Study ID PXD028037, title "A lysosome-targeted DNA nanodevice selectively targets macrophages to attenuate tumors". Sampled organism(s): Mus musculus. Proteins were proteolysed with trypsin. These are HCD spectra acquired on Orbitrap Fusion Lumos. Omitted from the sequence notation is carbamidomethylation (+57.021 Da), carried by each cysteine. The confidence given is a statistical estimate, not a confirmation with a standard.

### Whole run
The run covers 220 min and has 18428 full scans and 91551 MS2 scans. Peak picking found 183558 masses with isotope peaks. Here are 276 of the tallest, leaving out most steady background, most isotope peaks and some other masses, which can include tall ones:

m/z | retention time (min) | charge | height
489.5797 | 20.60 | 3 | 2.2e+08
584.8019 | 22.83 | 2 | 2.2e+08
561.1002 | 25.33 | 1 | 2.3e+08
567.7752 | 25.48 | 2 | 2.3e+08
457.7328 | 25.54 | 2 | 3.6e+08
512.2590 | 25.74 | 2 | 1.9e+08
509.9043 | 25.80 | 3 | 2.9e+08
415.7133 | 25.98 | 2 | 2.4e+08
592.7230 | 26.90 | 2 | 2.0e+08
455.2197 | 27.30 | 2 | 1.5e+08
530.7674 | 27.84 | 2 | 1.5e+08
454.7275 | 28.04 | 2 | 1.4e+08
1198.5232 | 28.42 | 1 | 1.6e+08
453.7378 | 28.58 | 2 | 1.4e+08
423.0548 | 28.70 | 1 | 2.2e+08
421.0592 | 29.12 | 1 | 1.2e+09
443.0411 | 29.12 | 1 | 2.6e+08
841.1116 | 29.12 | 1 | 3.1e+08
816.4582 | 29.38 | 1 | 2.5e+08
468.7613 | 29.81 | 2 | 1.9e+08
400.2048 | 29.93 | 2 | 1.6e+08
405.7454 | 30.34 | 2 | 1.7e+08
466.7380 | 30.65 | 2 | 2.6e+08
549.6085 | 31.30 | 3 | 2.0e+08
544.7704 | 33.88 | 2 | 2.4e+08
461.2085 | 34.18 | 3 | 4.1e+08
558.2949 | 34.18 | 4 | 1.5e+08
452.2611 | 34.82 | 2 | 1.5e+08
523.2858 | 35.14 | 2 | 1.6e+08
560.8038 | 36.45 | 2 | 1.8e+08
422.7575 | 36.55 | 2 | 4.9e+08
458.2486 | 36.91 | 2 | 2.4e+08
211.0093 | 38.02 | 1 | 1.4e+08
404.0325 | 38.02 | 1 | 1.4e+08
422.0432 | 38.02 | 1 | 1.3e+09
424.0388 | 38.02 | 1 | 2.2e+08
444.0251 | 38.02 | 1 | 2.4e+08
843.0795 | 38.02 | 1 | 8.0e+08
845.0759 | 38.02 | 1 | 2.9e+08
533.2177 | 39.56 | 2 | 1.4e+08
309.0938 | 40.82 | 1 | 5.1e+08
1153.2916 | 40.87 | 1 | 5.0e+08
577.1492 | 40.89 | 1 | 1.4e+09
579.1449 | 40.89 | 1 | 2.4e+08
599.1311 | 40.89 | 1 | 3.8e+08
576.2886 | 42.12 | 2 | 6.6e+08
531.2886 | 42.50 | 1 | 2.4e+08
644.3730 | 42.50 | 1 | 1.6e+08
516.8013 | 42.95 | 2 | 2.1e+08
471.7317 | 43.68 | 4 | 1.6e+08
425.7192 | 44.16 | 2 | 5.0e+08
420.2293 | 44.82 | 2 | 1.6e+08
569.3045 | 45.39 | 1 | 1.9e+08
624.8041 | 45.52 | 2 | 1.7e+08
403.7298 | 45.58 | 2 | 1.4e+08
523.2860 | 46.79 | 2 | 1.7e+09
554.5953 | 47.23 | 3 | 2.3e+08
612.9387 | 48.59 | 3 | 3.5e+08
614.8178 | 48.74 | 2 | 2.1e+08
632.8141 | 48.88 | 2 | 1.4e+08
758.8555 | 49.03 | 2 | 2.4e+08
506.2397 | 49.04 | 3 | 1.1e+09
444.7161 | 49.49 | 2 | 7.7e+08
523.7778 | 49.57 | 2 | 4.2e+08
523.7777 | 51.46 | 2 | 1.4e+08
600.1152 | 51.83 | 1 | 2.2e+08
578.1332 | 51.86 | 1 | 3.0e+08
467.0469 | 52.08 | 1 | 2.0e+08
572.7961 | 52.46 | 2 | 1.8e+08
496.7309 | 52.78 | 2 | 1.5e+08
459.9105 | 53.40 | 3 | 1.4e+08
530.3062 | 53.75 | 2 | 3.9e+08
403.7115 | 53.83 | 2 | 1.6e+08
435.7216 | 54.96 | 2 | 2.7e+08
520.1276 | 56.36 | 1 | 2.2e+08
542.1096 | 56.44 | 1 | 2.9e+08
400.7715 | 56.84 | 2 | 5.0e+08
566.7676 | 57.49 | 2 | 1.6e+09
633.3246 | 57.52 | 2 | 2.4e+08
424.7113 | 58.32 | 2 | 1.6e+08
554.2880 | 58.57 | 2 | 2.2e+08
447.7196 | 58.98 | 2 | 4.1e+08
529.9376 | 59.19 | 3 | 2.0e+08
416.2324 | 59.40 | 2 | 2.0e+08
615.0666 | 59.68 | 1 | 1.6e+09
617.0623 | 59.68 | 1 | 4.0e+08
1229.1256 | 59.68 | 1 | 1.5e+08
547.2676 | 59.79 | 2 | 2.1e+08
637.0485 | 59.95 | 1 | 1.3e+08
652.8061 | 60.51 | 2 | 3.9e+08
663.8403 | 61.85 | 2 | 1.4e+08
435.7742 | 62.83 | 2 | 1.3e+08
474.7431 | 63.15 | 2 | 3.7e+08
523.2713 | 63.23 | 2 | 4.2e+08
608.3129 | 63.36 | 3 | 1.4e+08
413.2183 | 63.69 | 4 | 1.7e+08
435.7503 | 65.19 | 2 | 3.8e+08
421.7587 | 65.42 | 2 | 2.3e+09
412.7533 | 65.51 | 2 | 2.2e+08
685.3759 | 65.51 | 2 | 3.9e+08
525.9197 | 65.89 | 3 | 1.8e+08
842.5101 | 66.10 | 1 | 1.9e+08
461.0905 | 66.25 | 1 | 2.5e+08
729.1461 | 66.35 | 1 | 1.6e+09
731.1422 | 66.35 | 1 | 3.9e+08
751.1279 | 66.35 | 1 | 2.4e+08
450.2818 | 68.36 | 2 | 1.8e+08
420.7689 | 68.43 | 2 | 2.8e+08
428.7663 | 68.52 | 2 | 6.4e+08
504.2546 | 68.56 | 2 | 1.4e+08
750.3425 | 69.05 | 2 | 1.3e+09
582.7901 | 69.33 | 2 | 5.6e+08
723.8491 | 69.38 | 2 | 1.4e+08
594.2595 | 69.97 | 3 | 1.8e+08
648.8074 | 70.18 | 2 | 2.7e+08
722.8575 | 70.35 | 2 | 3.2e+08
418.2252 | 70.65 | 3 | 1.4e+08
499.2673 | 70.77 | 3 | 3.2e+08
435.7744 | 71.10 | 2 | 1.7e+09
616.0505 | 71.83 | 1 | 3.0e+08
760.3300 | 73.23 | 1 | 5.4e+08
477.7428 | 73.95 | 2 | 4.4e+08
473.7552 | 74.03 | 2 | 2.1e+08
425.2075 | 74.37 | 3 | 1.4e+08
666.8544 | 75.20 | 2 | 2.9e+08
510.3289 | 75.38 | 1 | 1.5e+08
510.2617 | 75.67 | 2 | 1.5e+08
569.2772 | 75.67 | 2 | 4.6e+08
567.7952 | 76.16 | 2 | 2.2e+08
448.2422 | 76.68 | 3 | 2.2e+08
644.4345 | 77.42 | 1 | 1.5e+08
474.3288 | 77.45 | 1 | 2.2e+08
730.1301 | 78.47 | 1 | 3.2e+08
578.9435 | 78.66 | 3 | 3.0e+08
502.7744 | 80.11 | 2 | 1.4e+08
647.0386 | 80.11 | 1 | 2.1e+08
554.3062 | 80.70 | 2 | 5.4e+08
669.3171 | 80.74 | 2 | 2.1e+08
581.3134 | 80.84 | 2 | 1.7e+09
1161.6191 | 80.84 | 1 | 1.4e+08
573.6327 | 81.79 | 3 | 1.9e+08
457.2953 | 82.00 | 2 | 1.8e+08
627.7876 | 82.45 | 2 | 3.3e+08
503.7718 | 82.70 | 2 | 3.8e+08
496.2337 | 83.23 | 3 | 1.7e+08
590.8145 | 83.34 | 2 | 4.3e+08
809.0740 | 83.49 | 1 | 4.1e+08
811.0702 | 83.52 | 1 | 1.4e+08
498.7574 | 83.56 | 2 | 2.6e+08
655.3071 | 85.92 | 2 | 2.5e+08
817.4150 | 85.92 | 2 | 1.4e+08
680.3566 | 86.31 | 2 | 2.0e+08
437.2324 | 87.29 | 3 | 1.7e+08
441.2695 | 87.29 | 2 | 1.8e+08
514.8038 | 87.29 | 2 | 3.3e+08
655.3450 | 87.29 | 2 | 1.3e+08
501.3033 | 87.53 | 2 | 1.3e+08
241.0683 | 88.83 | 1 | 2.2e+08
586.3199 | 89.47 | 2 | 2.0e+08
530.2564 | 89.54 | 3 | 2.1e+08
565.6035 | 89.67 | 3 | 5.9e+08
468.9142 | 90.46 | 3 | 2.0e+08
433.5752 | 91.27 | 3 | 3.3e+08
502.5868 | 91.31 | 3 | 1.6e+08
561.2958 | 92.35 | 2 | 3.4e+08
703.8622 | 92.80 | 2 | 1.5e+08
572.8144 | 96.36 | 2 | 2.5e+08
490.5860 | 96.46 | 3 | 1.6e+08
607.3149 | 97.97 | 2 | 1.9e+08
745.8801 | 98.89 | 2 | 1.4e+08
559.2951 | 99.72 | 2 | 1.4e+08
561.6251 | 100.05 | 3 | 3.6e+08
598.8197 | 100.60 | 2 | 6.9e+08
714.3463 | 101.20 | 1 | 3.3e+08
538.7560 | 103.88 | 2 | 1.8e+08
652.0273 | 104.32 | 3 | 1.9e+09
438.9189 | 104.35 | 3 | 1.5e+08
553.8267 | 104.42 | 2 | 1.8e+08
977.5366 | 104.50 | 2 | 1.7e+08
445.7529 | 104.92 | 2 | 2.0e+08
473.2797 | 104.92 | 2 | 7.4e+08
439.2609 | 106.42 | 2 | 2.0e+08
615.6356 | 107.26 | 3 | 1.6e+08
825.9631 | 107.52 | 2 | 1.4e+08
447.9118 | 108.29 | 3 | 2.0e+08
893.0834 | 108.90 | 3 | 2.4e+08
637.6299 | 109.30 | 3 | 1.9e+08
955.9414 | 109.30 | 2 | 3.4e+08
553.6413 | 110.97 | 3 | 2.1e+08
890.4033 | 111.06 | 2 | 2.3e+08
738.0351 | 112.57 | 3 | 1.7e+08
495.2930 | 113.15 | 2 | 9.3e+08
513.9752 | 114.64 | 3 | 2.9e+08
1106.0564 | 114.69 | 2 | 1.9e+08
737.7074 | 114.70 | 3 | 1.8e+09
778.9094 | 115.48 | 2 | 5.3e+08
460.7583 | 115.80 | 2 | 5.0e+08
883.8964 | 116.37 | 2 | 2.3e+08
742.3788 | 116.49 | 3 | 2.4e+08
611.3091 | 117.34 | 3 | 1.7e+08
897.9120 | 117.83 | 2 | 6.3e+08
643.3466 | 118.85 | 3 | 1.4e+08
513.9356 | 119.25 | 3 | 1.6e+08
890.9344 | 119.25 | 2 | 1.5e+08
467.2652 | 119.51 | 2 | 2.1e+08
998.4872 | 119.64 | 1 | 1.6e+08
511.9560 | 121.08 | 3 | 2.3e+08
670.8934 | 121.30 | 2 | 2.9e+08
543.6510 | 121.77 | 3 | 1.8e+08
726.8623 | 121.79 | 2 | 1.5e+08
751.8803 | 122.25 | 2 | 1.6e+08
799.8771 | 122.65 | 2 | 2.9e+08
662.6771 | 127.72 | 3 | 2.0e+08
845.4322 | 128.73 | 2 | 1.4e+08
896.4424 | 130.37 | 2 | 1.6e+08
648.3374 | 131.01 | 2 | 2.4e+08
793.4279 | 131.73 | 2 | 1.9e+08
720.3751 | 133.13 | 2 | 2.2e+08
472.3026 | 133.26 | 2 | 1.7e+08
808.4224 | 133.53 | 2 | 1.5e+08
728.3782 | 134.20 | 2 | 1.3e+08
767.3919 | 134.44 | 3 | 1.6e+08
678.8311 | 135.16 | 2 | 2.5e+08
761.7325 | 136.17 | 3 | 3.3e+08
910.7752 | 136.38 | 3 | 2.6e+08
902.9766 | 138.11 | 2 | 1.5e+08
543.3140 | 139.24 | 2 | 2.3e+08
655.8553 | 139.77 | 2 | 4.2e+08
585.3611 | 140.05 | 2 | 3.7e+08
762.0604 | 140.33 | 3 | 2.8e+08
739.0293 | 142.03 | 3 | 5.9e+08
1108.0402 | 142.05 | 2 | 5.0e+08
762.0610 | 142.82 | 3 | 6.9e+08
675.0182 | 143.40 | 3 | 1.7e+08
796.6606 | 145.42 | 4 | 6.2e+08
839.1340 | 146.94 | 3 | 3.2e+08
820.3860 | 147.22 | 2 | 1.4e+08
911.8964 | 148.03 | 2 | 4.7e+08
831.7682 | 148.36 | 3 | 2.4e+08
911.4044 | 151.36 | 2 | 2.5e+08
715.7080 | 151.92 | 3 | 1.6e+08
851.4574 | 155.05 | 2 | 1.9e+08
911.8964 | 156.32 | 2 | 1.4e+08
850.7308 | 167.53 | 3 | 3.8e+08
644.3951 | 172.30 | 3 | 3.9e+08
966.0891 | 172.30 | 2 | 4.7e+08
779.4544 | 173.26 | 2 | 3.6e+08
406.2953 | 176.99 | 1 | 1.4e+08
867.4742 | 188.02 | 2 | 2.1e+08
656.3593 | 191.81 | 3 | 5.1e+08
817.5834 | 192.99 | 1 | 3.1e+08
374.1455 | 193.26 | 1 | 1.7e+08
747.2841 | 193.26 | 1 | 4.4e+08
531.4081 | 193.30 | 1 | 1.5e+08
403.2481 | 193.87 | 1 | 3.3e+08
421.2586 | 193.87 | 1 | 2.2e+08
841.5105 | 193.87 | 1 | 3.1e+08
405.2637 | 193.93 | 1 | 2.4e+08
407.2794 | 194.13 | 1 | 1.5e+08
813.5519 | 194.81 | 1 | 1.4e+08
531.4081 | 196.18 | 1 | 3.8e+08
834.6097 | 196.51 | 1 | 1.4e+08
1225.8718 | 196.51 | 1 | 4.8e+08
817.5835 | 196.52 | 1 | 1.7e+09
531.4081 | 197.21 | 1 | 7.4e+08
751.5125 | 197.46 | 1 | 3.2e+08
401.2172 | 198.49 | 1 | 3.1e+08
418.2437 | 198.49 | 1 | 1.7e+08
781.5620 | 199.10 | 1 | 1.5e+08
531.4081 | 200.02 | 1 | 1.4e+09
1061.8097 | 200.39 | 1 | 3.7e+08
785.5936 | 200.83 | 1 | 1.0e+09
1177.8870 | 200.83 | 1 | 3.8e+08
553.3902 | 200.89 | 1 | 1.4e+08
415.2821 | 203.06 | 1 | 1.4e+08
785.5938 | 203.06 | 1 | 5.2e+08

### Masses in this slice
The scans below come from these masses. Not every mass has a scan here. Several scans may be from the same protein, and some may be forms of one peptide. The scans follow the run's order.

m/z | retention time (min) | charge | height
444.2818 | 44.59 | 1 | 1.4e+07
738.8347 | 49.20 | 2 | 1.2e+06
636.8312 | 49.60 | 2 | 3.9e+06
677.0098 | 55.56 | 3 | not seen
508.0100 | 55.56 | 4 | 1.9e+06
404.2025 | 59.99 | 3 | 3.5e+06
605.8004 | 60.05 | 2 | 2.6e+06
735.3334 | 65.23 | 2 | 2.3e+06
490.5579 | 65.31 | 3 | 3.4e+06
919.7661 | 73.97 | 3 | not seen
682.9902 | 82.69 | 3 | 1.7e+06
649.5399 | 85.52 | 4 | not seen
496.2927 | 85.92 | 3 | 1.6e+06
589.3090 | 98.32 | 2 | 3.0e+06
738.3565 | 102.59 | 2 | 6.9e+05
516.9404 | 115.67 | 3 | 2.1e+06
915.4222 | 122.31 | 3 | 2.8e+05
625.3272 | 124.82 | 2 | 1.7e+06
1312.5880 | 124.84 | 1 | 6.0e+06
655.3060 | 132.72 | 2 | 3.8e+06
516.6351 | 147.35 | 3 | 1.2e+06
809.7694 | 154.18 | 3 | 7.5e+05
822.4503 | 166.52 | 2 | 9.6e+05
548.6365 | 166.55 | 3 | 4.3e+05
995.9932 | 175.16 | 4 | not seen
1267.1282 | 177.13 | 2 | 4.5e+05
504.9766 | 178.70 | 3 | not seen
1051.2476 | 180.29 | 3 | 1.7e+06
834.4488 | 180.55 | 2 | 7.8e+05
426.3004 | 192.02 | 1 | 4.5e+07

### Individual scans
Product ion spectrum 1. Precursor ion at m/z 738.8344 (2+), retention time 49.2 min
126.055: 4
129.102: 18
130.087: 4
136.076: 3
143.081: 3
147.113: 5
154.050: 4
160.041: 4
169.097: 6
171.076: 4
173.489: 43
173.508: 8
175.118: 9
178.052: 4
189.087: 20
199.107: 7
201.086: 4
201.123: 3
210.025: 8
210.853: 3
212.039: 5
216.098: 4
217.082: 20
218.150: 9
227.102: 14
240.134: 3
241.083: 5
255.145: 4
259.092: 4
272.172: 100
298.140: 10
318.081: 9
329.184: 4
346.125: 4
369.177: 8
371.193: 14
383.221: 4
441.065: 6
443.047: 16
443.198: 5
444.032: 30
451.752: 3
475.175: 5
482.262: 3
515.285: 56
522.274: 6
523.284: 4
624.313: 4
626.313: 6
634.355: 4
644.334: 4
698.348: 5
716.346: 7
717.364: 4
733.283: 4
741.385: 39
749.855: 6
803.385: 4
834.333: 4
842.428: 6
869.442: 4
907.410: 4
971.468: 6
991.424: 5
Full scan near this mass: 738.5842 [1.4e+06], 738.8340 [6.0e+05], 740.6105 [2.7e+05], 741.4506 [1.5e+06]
Candidate sequences: unassigned
Several fragments fit a peptide of similar m/z: SEEEKLSTSQDAACKDAEETPEPAEAK [z=4] - y1 147.113, b2 217.082, y2 218.150, b3 346.125, y5 515.285, b6 716.346, y8 842.428, y9 971.468

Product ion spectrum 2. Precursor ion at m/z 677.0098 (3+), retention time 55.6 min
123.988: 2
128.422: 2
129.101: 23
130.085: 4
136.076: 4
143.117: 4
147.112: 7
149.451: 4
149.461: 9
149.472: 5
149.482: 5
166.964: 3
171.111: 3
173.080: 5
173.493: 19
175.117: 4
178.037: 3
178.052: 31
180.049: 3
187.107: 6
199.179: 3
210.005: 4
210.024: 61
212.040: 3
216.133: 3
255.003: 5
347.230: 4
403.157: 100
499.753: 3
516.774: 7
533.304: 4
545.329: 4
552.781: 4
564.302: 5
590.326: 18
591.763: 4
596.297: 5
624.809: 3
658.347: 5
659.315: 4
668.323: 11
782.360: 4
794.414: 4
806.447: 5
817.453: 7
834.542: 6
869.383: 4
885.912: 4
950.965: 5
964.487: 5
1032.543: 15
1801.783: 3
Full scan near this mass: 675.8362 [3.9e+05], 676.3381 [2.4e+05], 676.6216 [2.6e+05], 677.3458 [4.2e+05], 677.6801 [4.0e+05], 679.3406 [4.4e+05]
Candidate sequences: {"KCEHNLSKPEFNPTSIK": 0.90}
Source protein: Dynactin subunit 4 (Dctn4, Q8CBY8)
Labelled peaks:
| m/z | ion |
|---|---|
| 129.101 | y1-18 |
| 130.085 | y1-17 |
| 147.112 | y1 |
| 216.133 | y4-17^2 |
| 347.230 | y3 |
| 516.774 | y9^2 |
| 545.329 | y5 |
| 782.360 | b6 |
| 806.447 | y7 |
| 869.383 | b7 |
| 950.965 | y16^2 |
| 1032.543 | y9 |

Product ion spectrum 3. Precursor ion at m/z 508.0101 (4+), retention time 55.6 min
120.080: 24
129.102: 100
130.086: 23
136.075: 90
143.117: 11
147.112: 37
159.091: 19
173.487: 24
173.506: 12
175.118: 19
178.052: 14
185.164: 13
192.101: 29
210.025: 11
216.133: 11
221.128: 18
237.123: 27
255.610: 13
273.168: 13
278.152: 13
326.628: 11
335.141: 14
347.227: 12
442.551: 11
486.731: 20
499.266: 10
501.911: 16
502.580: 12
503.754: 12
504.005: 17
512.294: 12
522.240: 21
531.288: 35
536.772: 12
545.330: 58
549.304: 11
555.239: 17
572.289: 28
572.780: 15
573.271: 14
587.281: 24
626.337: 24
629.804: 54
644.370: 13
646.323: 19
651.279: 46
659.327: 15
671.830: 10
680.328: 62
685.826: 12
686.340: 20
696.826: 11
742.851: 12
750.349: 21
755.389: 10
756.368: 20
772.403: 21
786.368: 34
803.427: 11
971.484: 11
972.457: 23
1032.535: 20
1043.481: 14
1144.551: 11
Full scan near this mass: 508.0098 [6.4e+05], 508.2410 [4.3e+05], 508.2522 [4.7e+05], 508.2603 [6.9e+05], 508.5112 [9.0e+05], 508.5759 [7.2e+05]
The same neutral mass as scan 2, at another charge and at about the same time. The peaks in common include scan 2's y1, y3, y5 and y9.
Candidate sequences: {"KCEHNLSKPEFNPTSIK": 0.90}
Source protein: Dynactin subunit 4 (Dctn4, Q8CBY8)
Labelled peaks:
| m/z | ion |
|---|---|
| 120.080 | Imm-F |
| 129.102 | y1-18 |
| 130.086 | y1-17 |
| 147.112 | y1 |
| 273.168 | y5^2 |
| 326.628 | b5-17^2 |
| 335.141 | b5^2 |
| 347.227 | y3 |
| 503.754 | precursor-17^4 |
| 504.005 | precursor-17^4 iso1 |
| 545.330 | y5 |
| 555.239 | b4 |
| 685.826 | b11^2 |
| 742.851 | b12^2 |
| 1032.535 | y9 |
Looks chimeric with: KTFTAWCNSHLR [z=3] - y1 175.118, y4 512.294, b5 549.304, y5 626.337, y6 786.368, y8 1043.481

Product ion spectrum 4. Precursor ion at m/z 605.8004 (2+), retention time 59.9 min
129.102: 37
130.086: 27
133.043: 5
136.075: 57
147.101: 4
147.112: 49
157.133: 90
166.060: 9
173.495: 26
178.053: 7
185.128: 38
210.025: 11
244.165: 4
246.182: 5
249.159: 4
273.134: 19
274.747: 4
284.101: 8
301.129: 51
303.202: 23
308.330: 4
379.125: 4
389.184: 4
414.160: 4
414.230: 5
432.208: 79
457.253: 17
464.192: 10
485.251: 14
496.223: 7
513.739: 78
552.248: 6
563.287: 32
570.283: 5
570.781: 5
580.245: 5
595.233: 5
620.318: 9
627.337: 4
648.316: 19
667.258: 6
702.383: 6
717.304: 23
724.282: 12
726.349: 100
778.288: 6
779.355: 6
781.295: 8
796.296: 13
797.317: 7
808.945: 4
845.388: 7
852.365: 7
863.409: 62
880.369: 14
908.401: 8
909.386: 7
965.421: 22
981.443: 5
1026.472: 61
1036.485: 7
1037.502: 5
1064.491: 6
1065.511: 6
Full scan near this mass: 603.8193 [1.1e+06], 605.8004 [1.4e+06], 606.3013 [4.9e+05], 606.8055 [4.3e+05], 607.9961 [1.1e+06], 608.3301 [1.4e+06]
Candidate sequences: {"AIYHYMEGVK": 0.99}
Source protein: Interferon-induced protein with tetratricopeptide repeats 2 (Ifit2, Q64112)
Labelled peaks:
| m/z | ion |
|---|---|
| 129.102 | y1-18 |
| 130.086 | y1-17 |
| 136.075 | Imm-Y |
| 147.112 | y1 |
| 157.133 | a2 |
| 185.128 | b2 |
| 246.182 | y2 |
| 273.134 | int YH-28 |
| 301.129 | int YH |
| 303.202 | y3 |
| 414.230 | y4-18 |
| 432.208 | y7^2 |
| 457.253 | a4 |
| 464.192 | int YHY |
| 485.251 | b4 |
| 513.739 | y8^2 |
| 563.287 | y5 |
| 570.283 | y9^2 |
| 570.781 | y9^2 iso1 |
| 595.233 | int YHYM |
| 620.318 | a5 |
| 648.316 | b5 |
| 726.349 | y6 |
| 779.355 | b6 |
| 863.409 | y7 |
| 908.401 | b7 |
| 965.421 | b8 |
| 1026.472 | y8 |
| 1064.491 | b9 |

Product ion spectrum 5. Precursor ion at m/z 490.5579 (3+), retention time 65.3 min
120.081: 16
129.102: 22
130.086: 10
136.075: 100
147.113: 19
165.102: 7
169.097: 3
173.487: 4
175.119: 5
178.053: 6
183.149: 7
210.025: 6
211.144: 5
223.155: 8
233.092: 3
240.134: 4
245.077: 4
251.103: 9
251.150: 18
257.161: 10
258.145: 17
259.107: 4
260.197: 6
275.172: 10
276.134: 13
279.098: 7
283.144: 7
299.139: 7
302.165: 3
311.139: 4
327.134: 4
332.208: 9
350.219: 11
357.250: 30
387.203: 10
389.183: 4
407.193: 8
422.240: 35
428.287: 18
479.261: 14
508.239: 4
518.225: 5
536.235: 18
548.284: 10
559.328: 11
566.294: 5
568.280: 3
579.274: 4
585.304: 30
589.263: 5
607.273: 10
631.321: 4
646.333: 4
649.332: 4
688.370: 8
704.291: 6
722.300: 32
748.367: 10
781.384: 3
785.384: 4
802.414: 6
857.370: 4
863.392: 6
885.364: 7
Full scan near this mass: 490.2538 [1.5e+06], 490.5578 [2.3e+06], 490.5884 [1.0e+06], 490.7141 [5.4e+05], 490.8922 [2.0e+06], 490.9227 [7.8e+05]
Candidate sequences: {"KYDEADYYFQK": 0.99}
Source protein: Interferon-induced protein with tetratricopeptide repeats 2 (Ifit2, Q64112)
Labelled peaks:
| m/z | ion |
|---|---|
| 120.081 | Imm-F |
| 129.102 | y1-18 |
| 130.086 | y1-17 |
| 136.075 | Imm-Y |
| 147.113 | y1 |
| 245.077 | int DE |
| 251.103 | int YD-28 |
| 257.161 | y2-18 |
| 258.145 | y2-17 |
| 275.172 | y2 |
| 276.134 | int FQ |
| 279.098 | int YD |
| 283.144 | int YF-28 |
| 299.139 | int YY-28 |
| 311.139 | int YF |
| 327.134 | int YY |
| 389.183 | b3-18 |
| 407.193 | b3 |
| 422.240 | y3 |
| 508.239 | a4 |
| 518.225 | b4-18 |
| 536.235 | b4 |
| 568.280 | y4-17 |
| 579.274 | a5 |
| 585.304 | y4 |
| 589.263 | b5-18 |
| 607.273 | b5 |
| 704.291 | b6-18 |
| 722.300 | b6 |
| 748.367 | y5 |
| 857.370 | a7 |
| 863.392 | y6 |
| 885.364 | b7 |

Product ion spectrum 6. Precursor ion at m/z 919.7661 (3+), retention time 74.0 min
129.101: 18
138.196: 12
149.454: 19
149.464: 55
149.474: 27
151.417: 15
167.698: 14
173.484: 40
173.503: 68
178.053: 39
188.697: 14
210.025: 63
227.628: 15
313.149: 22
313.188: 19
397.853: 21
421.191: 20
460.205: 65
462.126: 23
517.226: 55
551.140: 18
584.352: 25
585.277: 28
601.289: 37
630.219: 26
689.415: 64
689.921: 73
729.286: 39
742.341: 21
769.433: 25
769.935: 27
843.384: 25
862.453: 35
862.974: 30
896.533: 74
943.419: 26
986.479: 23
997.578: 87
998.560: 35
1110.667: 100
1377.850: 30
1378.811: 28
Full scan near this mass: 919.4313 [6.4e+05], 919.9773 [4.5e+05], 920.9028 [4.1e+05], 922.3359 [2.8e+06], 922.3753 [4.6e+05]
Candidate sequences: {"SRVEEPGGTATTQPTAMAATGPQGPGTGE via the M+1 peak": 0.60}
Source protein: Forkhead box protein K1 (Foxk1, P42128), if the peptide is right
Labelled peaks:
| m/z | ion |
|---|---|
| 227.628 | b4-18^2 |
| 460.205 | y5 |
| 517.226 | y6 |
| 585.277 | b12-17^2 |
| 601.289 | b5 |
| 742.341 | y8 |

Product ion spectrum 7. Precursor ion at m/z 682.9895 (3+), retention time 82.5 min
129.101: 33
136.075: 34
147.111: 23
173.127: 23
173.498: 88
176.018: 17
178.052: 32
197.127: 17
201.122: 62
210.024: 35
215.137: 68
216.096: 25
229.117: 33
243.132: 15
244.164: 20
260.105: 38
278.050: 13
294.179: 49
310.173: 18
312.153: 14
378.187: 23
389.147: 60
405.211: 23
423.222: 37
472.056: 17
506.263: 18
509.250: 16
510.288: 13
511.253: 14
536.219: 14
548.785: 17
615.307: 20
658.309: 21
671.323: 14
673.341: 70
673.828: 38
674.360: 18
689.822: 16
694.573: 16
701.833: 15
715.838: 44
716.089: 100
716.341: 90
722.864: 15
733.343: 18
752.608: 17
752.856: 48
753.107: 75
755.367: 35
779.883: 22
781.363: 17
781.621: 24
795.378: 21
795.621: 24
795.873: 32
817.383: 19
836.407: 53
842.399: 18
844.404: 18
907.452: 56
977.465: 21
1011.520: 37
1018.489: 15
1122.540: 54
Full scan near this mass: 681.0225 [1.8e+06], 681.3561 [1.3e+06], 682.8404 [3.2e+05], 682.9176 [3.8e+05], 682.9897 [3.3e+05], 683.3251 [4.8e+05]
Candidate sequences: {"DLMENVYGNPHSQNITSK": 0.90}
Source protein: Molybdenum cofactor sulfurase (Mocos, Q14CH1)
Labelled peaks:
| m/z | ion |
|---|---|
| 129.101 | y1-18 |
| 136.075 | Imm-Y |
| 147.111 | y1 |
| 201.122 | a2 |
| 229.117 | b2 |
| 506.263 | y9^2 |
| 722.864 | y13^2 |
| 779.883 | y14^2 |
| 844.404 | y15^2 |
| 1011.520 | y9 |

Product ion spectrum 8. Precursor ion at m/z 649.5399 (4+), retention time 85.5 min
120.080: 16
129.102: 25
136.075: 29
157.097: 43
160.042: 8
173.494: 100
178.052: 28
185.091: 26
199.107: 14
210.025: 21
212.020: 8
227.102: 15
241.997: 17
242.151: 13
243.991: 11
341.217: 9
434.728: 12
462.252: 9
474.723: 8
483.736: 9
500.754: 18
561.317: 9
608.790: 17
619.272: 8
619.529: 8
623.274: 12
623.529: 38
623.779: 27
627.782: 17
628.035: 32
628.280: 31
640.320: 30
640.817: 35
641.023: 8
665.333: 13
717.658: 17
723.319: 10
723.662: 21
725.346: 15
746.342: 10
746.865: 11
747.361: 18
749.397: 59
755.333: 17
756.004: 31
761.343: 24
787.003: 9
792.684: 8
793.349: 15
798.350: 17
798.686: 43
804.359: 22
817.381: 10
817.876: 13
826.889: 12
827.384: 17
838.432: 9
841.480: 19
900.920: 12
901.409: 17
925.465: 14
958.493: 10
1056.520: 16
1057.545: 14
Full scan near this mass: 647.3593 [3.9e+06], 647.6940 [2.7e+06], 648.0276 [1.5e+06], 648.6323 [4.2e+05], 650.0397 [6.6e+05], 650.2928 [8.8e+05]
Candidate sequences: {"SPENSGSHFCYLTDNHTSVVGMR": 0.99}
Source protein: Molybdenum cofactor sulfurase (Mocos, Q14CH1)
Labelled peaks:
| m/z | ion |
|---|---|
| 120.080 | Imm-F |
| 136.075 | Imm-Y |
| 157.097 | a2 |
| 185.091 | b2 |
| 434.728 | y8-18^2 |
| 462.252 | y4 |
| 500.754 | y9^2 |
| 561.317 | y5 |
| 608.790 | y11^2 |
| 627.782 | y22^4 |
| 628.035 | y22^4 iso1 |
| 628.280 | y22^4 iso2 |
| 665.333 | y12^2 |
| 723.319 | y19^3 |
| 746.865 | y13^2 |
| 747.361 | y13^2 iso1 |
| 749.397 | y7 |
| 761.343 | y20^3 |
| 804.359 | y21^3 |
| 817.876 | y14-18^2 |
| 826.889 | y14^2 |
| 827.384 | y14^2 iso1 |

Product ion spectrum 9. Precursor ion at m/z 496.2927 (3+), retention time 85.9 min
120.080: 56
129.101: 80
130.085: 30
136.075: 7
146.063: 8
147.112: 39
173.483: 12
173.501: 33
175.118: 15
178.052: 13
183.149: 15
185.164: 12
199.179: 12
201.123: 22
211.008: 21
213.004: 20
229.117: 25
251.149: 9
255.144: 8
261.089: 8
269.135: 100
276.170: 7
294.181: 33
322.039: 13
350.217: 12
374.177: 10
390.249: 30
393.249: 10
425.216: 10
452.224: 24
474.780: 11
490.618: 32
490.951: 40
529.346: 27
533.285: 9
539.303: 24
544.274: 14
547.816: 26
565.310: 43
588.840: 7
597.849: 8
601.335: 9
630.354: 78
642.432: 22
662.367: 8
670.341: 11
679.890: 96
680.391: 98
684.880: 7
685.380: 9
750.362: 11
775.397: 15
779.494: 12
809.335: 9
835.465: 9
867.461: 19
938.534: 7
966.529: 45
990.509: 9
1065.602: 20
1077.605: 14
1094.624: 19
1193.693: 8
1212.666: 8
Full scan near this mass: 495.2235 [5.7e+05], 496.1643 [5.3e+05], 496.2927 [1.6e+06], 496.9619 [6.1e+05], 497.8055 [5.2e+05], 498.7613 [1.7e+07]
Candidate sequences: {"KVLRPEELEVFK": 0.99}
Source protein: Bifunctional methylenetetrahydrofolate dehydrogenase/cyclohydrolase, mitochondrial (Mthfd2, P18155)
Labelled peaks:
| m/z | ion |
|---|---|
| 120.080 | Imm-F |
| 129.101 | y1-18 |
| 130.085 | y1-17 |
| 147.112 | y1 |
| 276.170 | y2-18 |
| 294.181 | y2 |
| 393.249 | y3 |
| 474.780 | b8-17^2 |
| 490.618 | precursor-17^3 |
| 490.951 | precursor-17^3 iso1 |
| 539.303 | b9-17^2 |
| 547.816 | b9^2 |
| 588.840 | b10-17^2 |
| 630.354 | y10^2 |
| 662.367 | b11-17^2 |
| 679.890 | y11^2 |
| 680.391 | y11^2 iso1 |
| 835.465 | b7-17 |
| 990.509 | y8 |
| 1077.605 | b9-17 |
| 1094.624 | b9 |
| 1193.693 | b10 |

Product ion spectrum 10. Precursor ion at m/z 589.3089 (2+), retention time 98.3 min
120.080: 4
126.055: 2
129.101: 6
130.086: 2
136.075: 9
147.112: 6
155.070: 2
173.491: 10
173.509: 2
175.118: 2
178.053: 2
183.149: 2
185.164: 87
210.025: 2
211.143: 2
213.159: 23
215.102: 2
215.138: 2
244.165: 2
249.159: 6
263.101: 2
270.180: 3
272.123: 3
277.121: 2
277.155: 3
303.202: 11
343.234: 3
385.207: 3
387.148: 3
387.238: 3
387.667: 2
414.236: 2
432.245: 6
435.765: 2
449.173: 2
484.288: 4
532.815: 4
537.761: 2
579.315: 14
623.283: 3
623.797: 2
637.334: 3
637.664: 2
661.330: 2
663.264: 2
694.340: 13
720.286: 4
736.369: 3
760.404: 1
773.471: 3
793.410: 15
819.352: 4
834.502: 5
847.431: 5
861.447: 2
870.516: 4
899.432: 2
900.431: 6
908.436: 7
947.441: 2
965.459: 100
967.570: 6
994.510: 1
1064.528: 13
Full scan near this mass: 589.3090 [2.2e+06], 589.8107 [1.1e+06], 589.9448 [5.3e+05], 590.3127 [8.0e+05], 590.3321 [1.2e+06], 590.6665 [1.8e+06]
Candidate sequences: {"LVGDVDFEGVK": 0.99}
Source protein: Bifunctional methylenetetrahydrofolate dehydrogenase/cyclohydrolase, mitochondrial (Mthfd2, P18155)
Labelled peaks:
| m/z | ion |
|---|---|
| 120.080 | Imm-F |
| 129.101 | y1-18 |
| 130.086 | y1-17 |
| 147.112 | y1 |
| 185.164 | a2 |
| 213.159 | b2 |
| 215.102 | int DV |
| 263.101 | int DF |
| 270.180 | b3 |
| 272.123 | int VGD |
| 303.202 | y3 |
| 385.207 | b4 |
| 387.148 | int GDVD |
| 414.236 | y4-18 |
| 432.245 | y4 |
| 579.315 | y5 |
| 694.340 | y6 |
| 793.410 | y7 |
| 908.436 | y8 |
| 947.441 | y9-18 |
| 965.459 | y9 |
| 1064.528 | y10 |

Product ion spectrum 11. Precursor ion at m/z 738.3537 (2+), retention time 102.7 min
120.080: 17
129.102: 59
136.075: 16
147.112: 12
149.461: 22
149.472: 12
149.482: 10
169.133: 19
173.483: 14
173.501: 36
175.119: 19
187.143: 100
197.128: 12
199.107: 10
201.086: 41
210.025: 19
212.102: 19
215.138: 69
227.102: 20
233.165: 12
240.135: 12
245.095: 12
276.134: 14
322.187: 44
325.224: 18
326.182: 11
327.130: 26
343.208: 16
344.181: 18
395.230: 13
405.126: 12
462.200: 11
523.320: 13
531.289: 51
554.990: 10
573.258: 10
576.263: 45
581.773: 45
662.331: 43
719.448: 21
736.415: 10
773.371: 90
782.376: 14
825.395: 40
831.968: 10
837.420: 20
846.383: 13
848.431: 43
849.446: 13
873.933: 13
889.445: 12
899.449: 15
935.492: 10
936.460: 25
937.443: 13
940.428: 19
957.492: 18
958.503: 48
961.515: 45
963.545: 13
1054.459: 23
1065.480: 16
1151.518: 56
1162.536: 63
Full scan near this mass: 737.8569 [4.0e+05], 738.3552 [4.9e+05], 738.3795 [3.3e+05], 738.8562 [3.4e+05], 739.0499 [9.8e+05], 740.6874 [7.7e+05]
Candidate sequences: {"EAIPEEQELDFR": 0.99}
Source protein: GRB10-interacting GYF protein 1 (Gigyf1, Q99MR1)
Labelled peaks:
| m/z | ion |
|---|---|
| 120.080 | Imm-F |
| 175.119 | y1 |
| 201.086 | b2 |
| 322.187 | y2 |
| 573.258 | y9-17^2 |
| 581.773 | y9^2 |
| 1065.480 | y8 |
| 1162.536 | y9 |
Looks chimeric with: TLEPVKPPTVPNDYMTSPAR [z=3] - b2 215.138, y3 343.208, b3 344.181, y5 531.289, y6 662.331, y7 825.395, b9 963.545, y9 1054.459, y10 1151.518

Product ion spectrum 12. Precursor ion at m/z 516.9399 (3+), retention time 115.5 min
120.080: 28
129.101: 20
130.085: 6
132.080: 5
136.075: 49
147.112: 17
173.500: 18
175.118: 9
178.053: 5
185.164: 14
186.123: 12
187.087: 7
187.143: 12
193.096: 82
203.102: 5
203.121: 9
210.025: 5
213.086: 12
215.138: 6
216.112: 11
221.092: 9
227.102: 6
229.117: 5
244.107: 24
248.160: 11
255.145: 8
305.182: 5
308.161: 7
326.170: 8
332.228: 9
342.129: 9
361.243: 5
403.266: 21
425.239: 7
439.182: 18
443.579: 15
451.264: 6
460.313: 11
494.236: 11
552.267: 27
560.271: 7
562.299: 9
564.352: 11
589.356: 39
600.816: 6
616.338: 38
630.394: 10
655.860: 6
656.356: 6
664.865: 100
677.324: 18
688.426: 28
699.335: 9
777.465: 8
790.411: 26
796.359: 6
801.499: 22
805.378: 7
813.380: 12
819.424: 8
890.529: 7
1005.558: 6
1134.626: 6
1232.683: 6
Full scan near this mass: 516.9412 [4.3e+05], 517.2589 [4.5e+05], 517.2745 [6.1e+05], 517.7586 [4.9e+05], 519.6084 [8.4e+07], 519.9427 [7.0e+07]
Candidate sequences: {"GYPPEDIFNLAGKK": 0.99}
Source protein: N-acetylneuraminate-9-phosphate synthase (Nans, Q99J77)
Labelled peaks:
| m/z | ion |
|---|---|
| 120.080 | Imm-F |
| 129.101 | y1-18 |
| 130.085 | y1-17 |
| 136.075 | Imm-Y |
| 147.112 | y1 |
| 186.123 | int GK |
| 193.096 | a2 |
| 221.092 | b2 |
| 227.102 | int PE |
| 229.117 | int DI |
| 332.228 | y3 |
| 342.129 | int PED |
| 403.266 | y4 |
| 439.182 | int PPED |
| 443.579 | y12^3 |
| 552.267 | int PPEDI |
| 616.338 | y11^2 |
| 630.394 | y6 |
| 655.860 | y12-18^2 |
| 656.356 | y12-17^2 |
| 664.865 | y12^2 |
| 699.335 | int PPEDIF |
| 777.465 | y7 |
| 890.529 | y8 |
| 1005.558 | y9 |
| 1134.626 | y10 |

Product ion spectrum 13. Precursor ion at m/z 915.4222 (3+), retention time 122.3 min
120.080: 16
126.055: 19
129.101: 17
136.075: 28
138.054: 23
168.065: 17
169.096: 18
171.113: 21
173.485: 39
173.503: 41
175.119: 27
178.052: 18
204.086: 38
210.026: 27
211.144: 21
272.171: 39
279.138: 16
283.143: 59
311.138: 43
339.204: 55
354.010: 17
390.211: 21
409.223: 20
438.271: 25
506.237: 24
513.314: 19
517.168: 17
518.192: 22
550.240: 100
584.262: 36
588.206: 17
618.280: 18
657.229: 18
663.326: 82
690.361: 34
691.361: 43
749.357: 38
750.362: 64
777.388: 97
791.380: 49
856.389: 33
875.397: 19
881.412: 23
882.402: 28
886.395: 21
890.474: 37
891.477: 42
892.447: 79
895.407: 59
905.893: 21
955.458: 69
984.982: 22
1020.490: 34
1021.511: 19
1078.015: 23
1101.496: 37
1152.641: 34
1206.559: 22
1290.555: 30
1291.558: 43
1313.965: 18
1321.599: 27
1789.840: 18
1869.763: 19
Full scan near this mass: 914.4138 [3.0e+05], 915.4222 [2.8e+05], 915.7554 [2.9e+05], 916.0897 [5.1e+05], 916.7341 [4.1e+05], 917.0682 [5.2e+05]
Candidate sequences: {"AEGMEPIQVPLEEDGEQTQICQSR": 0.99}
Source protein: Molybdenum cofactor sulfurase (Mocos, Q14CH1)
Labelled peaks:
| m/z | ion |
|---|---|
| 175.119 | y1 |
| 339.204 | int PIQ |
| 390.211 | y3 |
| 438.271 | int PIQV |
| 518.192 | b5 |
| 550.240 | y4 |
| 584.262 | int PLEED |
| 663.326 | y5 |
| 791.380 | y6 |
| 856.389 | b8 |
| 875.397 | y7-17 |
| 886.395 | y15-18^2 |
| 895.407 | y15^2 |
| 955.458 | b9 |
| 1020.490 | y8 |
| 1206.559 | y10 |

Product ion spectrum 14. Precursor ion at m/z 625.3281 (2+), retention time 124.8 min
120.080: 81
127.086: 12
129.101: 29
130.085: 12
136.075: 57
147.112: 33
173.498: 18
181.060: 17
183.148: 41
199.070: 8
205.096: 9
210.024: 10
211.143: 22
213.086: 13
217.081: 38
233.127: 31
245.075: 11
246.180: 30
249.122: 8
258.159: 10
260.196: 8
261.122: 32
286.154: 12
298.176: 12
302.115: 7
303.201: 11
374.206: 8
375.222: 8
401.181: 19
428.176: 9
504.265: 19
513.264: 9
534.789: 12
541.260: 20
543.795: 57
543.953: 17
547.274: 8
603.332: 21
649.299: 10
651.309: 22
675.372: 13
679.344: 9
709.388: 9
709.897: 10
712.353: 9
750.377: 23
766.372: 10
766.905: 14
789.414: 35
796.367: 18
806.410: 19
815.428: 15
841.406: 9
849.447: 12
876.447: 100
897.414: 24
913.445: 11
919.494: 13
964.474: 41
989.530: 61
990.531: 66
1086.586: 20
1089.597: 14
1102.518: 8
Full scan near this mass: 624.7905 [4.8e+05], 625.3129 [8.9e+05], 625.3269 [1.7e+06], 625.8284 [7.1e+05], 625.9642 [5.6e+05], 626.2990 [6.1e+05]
Candidate sequences: {"YPLSWVEEVK": 0.99}
Source protein: Molybdenum cofactor sulfurase (Mocos, Q14CH1)
Labelled peaks:
| m/z | ion |
|---|---|
| 129.101 | y1-18 |
| 130.085 | y1-17 |
| 136.075 | Imm-Y |
| 147.112 | y1 |
| 233.127 | a2 |
| 246.180 | y2 |
| 261.122 | b2 |
| 298.176 | int PLS |
| 374.206 | b3 |
| 375.222 | y3 |
| 504.265 | y4 |
| 534.789 | y9-18^2 |
| 543.795 | y9^2 |
| 603.332 | y5 |
| 789.414 | y6 |
| 876.447 | y7 |
| 989.530 | y8 |
| 1086.586 | y9 |
Looks chimeric with: DEPDTNLVALMKEDGVK [z=3] - b2 245.075, y3 303.201, y5 547.274, y7 806.410, y8 919.494, y9 990.531, y10 1089.597

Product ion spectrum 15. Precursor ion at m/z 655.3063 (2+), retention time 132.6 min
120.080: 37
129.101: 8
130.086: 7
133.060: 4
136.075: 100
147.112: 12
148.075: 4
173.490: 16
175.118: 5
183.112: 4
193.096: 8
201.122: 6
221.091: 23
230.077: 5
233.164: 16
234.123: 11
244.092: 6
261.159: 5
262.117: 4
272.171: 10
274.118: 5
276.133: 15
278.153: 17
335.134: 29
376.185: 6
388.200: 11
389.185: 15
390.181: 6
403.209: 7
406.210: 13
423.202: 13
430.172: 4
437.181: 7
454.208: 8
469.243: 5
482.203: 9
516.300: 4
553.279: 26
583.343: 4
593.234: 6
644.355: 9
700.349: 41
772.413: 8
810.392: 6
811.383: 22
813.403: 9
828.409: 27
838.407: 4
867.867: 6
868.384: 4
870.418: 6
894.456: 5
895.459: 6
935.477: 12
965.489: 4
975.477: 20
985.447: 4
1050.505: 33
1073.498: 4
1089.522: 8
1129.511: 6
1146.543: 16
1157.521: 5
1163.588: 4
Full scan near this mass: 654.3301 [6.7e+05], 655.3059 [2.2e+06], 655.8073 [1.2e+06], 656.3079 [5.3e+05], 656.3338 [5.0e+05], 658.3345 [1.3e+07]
Candidate sequences: {"YGNFQFFQMK": 0.99}
Source protein: Interferon-induced protein with tetratricopeptide repeats 2 (Ifit2, Q64112)
Labelled peaks:
| m/z | ion |
|---|---|
| 120.080 | Imm-F |
| 129.101 | y1-18 |
| 130.086 | y1-17 |
| 136.075 | Imm-Y |
| 147.112 | y1 |
| 193.096 | a2 |
| 221.091 | b2 |
| 234.123 | int NF-28 |
| 262.117 | int NF |
| 276.133 | int FQ |
| 278.153 | y2 |
| 335.134 | b3 |
| 388.200 | y3-18 |
| 389.185 | y3-17 |
| 406.210 | y3 |
| 423.202 | int FQF |
| 454.208 | a4 |
| 482.203 | b4 |
| 553.279 | y4 |
| 593.234 | b5-17 |
| 700.349 | y5 |
| 811.383 | y6-17 |
| 828.409 | y6 |
| 975.477 | y7 |
| 1089.522 | y8 |
| 1129.511 | y9-17 |
| 1146.543 | y9 |

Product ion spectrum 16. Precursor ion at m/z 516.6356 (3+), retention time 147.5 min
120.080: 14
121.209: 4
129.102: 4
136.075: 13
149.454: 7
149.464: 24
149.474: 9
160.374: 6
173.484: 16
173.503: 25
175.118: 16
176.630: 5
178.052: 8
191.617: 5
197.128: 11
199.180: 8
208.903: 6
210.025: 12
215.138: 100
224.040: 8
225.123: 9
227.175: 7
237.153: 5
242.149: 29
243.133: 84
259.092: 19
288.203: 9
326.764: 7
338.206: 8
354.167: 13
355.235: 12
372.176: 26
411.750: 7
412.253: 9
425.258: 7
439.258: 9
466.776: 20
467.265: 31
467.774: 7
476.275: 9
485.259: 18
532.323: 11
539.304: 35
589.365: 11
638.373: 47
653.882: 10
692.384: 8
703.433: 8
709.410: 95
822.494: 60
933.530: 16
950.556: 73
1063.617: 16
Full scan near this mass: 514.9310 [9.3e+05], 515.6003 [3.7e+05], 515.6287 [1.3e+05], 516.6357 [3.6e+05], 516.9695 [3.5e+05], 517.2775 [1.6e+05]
Candidate sequences: {"LEELIQLAVNHLR": 0.99}
Source protein: Interferon-induced protein with tetratricopeptide repeats 2 (Ifit2, Q64112)
Labelled peaks:
| m/z | ion |
|---|---|
| 175.118 | y1 |
| 199.180 | int LI-28 |
| 215.138 | a2 |
| 225.123 | b2-18 |
| 227.175 | int LI |
| 242.149 | int IQ |
| 243.133 | b2 |
| 259.092 | int EE |
| 288.203 | y2 |
| 354.167 | b3-18 |
| 355.235 | int LIQ |
| 372.176 | b3 |
| 411.750 | y7^2 |
| 412.253 | int QLAV |
| 425.258 | y3 |
| 467.265 | y8-17^2 |
| 485.259 | b4 |
| 532.323 | y9^2 |
| 539.304 | y4 |
| 638.373 | y5 |
| 692.384 | y6-17 |
| 709.410 | y6 |
| 822.494 | y7 |
| 933.530 | y8-17 |
| 950.556 | y8 |

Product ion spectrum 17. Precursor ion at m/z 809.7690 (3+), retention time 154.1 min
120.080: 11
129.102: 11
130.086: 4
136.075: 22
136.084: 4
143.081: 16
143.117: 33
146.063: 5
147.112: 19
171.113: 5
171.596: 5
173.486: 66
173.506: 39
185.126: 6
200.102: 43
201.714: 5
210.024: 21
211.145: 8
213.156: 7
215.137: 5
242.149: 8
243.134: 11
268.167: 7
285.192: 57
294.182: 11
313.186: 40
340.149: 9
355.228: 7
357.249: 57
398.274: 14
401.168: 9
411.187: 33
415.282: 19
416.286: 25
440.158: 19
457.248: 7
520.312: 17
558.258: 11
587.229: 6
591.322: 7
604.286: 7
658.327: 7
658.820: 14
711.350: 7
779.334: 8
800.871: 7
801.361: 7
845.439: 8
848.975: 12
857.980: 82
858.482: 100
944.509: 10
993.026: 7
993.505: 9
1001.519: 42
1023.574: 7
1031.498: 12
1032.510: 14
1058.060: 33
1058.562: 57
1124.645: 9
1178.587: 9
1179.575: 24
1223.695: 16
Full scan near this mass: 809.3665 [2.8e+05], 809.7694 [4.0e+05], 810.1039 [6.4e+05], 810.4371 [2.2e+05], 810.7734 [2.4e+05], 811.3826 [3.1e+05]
Candidate sequences: {"AAGILN(deam)GDPGSHIVTNIYLYPIK": 0.90}
Source protein: Molybdenum cofactor sulfurase (Mocos, Q14CH1)
Labelled peaks:
| m/z | ion |
|---|---|
| 129.102 | y1-18 |
| 130.086 | y1-17 |
| 136.075 | Imm-Y |
| 143.081 | b2 |
| 147.112 | y1 |
| 200.102 | b3 |
| 242.149 | int AGI |
| 285.192 | a4 |
| 313.186 | b4 |
| 357.249 | y3 |
| 401.168 | int LN(deam)GD |
| 520.312 | y4 |
| 591.322 | int PGSHIV |
| 848.975 | y15-18^2 |
| 857.980 | y15^2 |
| 858.482 | y15^2 iso1 |
| 1001.519 | y18^2 |
| 1023.574 | y8 |
| 1058.060 | y19^2 |
| 1058.562 | y19^2 iso1 |
| 1124.645 | y9 |
| 1223.695 | y10 |

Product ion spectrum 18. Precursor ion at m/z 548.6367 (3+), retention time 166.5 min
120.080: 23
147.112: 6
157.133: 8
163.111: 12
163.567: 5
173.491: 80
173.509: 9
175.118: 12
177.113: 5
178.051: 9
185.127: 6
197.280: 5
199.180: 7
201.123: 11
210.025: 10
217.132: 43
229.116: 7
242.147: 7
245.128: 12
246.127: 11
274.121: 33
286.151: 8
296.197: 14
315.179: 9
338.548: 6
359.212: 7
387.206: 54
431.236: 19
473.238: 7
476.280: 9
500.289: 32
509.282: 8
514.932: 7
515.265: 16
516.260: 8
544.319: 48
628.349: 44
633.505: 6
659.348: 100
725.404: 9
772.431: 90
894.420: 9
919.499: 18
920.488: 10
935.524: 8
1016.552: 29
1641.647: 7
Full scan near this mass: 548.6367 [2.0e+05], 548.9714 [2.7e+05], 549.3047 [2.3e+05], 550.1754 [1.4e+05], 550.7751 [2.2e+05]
Candidate sequences: {"LCLIQPFIDLQQR": 0.99}
Source protein: Molybdenum cofactor sulfurase (Mocos, Q14CH1)
Labelled peaks:
| m/z | ion |
|---|---|
| 120.080 | Imm-F |
| 175.118 | y1 |
| 201.123 | int ID-28 |
| 217.132 | int PF-28 |
| 229.116 | int ID |
| 245.128 | int PF |
| 246.127 | a2 |
| 274.121 | b2 |
| 286.151 | y2-17 |
| 359.212 | a3 |
| 387.206 | b3 |
| 431.236 | y3 |
| 473.238 | int PFID |
| 500.289 | b4 |
| 515.265 | int CLIQ |
| 544.319 | y4 |
| 628.349 | b5 |
| 659.348 | y5 |
| 725.404 | b6 |
| 772.431 | y6 |
| 919.499 | y7 |
| 1016.552 | y8 |

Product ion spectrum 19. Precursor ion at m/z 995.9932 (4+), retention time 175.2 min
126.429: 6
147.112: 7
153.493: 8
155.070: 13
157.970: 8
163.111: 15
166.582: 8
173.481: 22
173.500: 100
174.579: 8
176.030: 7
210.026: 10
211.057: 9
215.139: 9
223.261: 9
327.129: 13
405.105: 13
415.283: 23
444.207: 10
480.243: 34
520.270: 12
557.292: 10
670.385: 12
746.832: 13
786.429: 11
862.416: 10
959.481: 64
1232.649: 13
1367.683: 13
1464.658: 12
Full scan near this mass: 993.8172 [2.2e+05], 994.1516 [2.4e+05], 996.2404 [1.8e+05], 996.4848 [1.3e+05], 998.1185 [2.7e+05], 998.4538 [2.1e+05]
Candidate sequences: {"ESQVLLTLTNPVENLTHVTLLECDEGDPDNINSTAK via the M+1 peak": 0.60}
Source protein: Dynactin subunit 4 (Dctn4, Q8CBY8), if the peptide is right
Labelled peaks:
| m/z | ion |
|---|---|
| 147.112 | y1 |
| 327.129 | b3-18 |
| 405.105 | int ECD |
| 444.207 | b4 |
| 480.243 | y9^2 |
| 520.270 | y5 |
| 557.292 | b5 |
| 670.385 | b6 |
| 862.416 | y8 |
| 959.481 | y9 |

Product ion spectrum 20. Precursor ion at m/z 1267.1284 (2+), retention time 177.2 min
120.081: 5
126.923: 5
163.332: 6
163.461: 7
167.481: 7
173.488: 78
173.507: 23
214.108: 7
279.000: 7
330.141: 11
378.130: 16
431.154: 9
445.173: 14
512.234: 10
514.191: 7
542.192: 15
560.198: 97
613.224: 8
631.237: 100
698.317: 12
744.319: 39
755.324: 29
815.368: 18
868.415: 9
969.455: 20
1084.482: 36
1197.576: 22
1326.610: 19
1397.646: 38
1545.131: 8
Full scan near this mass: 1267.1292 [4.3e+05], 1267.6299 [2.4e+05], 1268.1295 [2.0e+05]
Candidate sequences: no confident match

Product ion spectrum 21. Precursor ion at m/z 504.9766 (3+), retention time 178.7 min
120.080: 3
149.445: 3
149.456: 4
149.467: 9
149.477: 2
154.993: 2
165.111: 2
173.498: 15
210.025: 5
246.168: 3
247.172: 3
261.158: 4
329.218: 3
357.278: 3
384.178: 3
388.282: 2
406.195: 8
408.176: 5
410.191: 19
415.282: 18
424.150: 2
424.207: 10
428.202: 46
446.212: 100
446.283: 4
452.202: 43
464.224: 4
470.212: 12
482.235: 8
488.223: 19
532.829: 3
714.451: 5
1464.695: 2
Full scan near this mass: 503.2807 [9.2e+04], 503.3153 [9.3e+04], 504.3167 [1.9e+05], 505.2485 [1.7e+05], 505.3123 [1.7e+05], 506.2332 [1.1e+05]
Candidate sequences: {"IFGLPTGLGALLVNK": 0.60}
Source protein: Molybdenum cofactor sulfurase (Mocos, Q14CH1), if the peptide is right
Labelled peaks:
| m/z | ion |
|---|---|
| 120.080 | Imm-F |
| 261.158 | b2 |
| 329.218 | y6^2 |
| 532.829 | y11-18^2 |
| 714.451 | y7 |

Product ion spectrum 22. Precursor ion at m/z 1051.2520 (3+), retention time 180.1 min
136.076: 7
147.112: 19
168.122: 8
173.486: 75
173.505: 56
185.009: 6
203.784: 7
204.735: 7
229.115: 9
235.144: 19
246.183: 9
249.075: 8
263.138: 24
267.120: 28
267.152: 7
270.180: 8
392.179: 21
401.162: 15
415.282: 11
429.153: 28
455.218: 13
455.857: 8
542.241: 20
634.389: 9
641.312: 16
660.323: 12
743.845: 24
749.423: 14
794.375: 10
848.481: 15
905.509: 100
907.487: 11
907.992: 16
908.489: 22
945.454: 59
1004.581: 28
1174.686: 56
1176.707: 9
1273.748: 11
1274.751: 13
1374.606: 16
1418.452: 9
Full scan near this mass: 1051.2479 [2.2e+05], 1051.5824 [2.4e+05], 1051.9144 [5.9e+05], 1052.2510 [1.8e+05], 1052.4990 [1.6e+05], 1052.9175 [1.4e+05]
Candidate sequences: no confident match

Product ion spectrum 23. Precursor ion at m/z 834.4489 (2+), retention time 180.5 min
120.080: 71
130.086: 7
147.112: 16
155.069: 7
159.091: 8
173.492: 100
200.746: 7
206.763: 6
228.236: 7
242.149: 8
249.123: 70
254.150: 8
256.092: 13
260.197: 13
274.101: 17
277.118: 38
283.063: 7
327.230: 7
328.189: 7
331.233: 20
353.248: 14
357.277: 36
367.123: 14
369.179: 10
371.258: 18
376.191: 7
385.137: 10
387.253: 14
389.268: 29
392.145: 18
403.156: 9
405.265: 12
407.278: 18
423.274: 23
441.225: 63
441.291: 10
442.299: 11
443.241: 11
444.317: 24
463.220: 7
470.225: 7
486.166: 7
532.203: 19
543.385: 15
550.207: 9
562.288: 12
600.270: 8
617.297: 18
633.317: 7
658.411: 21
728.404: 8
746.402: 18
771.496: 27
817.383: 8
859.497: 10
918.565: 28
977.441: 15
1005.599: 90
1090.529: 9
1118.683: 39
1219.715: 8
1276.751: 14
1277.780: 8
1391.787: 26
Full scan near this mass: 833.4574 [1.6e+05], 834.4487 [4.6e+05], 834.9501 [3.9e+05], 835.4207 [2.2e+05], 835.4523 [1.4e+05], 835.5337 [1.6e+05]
Candidate sequences: {"FEDGTISFLDVIALK": 0.99}
Source protein: Molybdenum cofactor sulfurase (Mocos, Q14CH1)
Labelled peaks:
| m/z | ion |
|---|---|
| 120.080 | Imm-F |
| 130.086 | y1-17 |
| 147.112 | y1 |
| 249.123 | a2 |
| 256.092 | int DGT-18 |
| 260.197 | y2 |
| 274.101 | int DGT |
| 277.118 | b2 |
| 328.189 | int LDV |
| 331.233 | y3 |
| 392.145 | b3 |
| 444.317 | y4 |
| 463.220 | int SFLD |
| 532.203 | b5-18 |
| 543.385 | y5 |
| 550.207 | b5 |
| 658.411 | y6 |
| 771.496 | y7 |
| 918.565 | y8 |
| 1005.599 | y9 |
| 1118.683 | y10 |
| 1219.715 | y11 |
| 1276.751 | y12 |
| 1391.787 | y13 |

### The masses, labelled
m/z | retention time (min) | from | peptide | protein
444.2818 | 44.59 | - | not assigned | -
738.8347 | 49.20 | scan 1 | not assigned | -
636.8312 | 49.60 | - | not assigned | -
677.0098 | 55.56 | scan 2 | KCEHNLSKPEFNPTSIK | Dctn4
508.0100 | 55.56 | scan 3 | KCEHNLSKPEFNPTSIK | Dctn4
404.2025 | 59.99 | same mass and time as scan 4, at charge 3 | AIYHYMEGVK | Ifit2
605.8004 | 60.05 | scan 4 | AIYHYMEGVK | Ifit2
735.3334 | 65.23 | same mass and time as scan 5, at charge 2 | KYDEADYYFQK | Ifit2
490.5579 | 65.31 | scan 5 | KYDEADYYFQK | Ifit2
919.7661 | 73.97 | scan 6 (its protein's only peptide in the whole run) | SRVEEPGGTATTQPTAMAATGPQGPGTGE via the M+1 peak (uncertain) | Foxk1, if the peptide is right (rests on one peptide)
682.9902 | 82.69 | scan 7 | DLMENVYGNPHSQNITSK | Mocos
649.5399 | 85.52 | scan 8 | SPENSGSHFCYLTDNHTSVVGMR | Mocos
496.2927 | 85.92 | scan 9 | KVLRPEELEVFK | Mthfd2
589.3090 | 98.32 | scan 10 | LVGDVDFEGVK | Mthfd2
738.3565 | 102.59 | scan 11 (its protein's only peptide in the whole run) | EAIPEEQELDFR | Gigyf1 (rests on one peptide)
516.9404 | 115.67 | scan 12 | GYPPEDIFNLAGKK | Nans
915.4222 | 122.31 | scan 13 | AEGMEPIQVPLEEDGEQTQICQSR | Mocos
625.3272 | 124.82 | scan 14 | YPLSWVEEVK | Mocos
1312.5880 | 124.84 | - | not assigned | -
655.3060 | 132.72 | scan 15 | YGNFQFFQMK | Ifit2
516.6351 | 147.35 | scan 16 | LEELIQLAVNHLR | Ifit2
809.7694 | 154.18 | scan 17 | AAGILN(deam)GDPGSHIVTNIYLYPIK | Mocos
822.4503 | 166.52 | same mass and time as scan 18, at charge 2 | LCLIQPFIDLQQR | Mocos
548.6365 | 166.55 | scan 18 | LCLIQPFIDLQQR | Mocos
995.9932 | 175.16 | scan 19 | ESQVLLTLTNPVENLTHVTLLECDEGDPDNINSTAK via the M+1 peak (uncertain) | Dctn4, if the peptide is right
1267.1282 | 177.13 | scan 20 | not assigned | -
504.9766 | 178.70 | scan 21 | IFGLPTGLGALLVNK (uncertain) | Mocos, if the peptide is right
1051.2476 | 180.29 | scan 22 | not assigned | -
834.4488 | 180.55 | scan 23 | FEDGTISFLDVIALK | Mocos
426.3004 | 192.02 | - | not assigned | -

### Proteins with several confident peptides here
- Scans 4, 5, 15 and 16: 4 peptides of Interferon-induced protein with tetratricopeptide repeats 2 (Ifit2, Q64112). These scans cover residues 310-322, 347-357, 375-384 and 389-398 of its 472 residues.
- Scans 7, 8, 13, 14, 17, 18 and 23: 7 peptides of Molybdenum cofactor sulfurase (Mocos, Q14CH1). These scans cover residues 71-88, 137-159, 211-220, 315-329, 559-581, 622-634 and 640-663 of its 862 residues. Scan 21 may belong here too.
- Scans 9 and 10: 2 peptides of Bifunctional methylenetetrahydrofolate dehydrogenase/cyclohydrolase, mitochondrial (Mthfd2, P18155). These scans cover residues 289-299 and 330-341 of its 350 residues.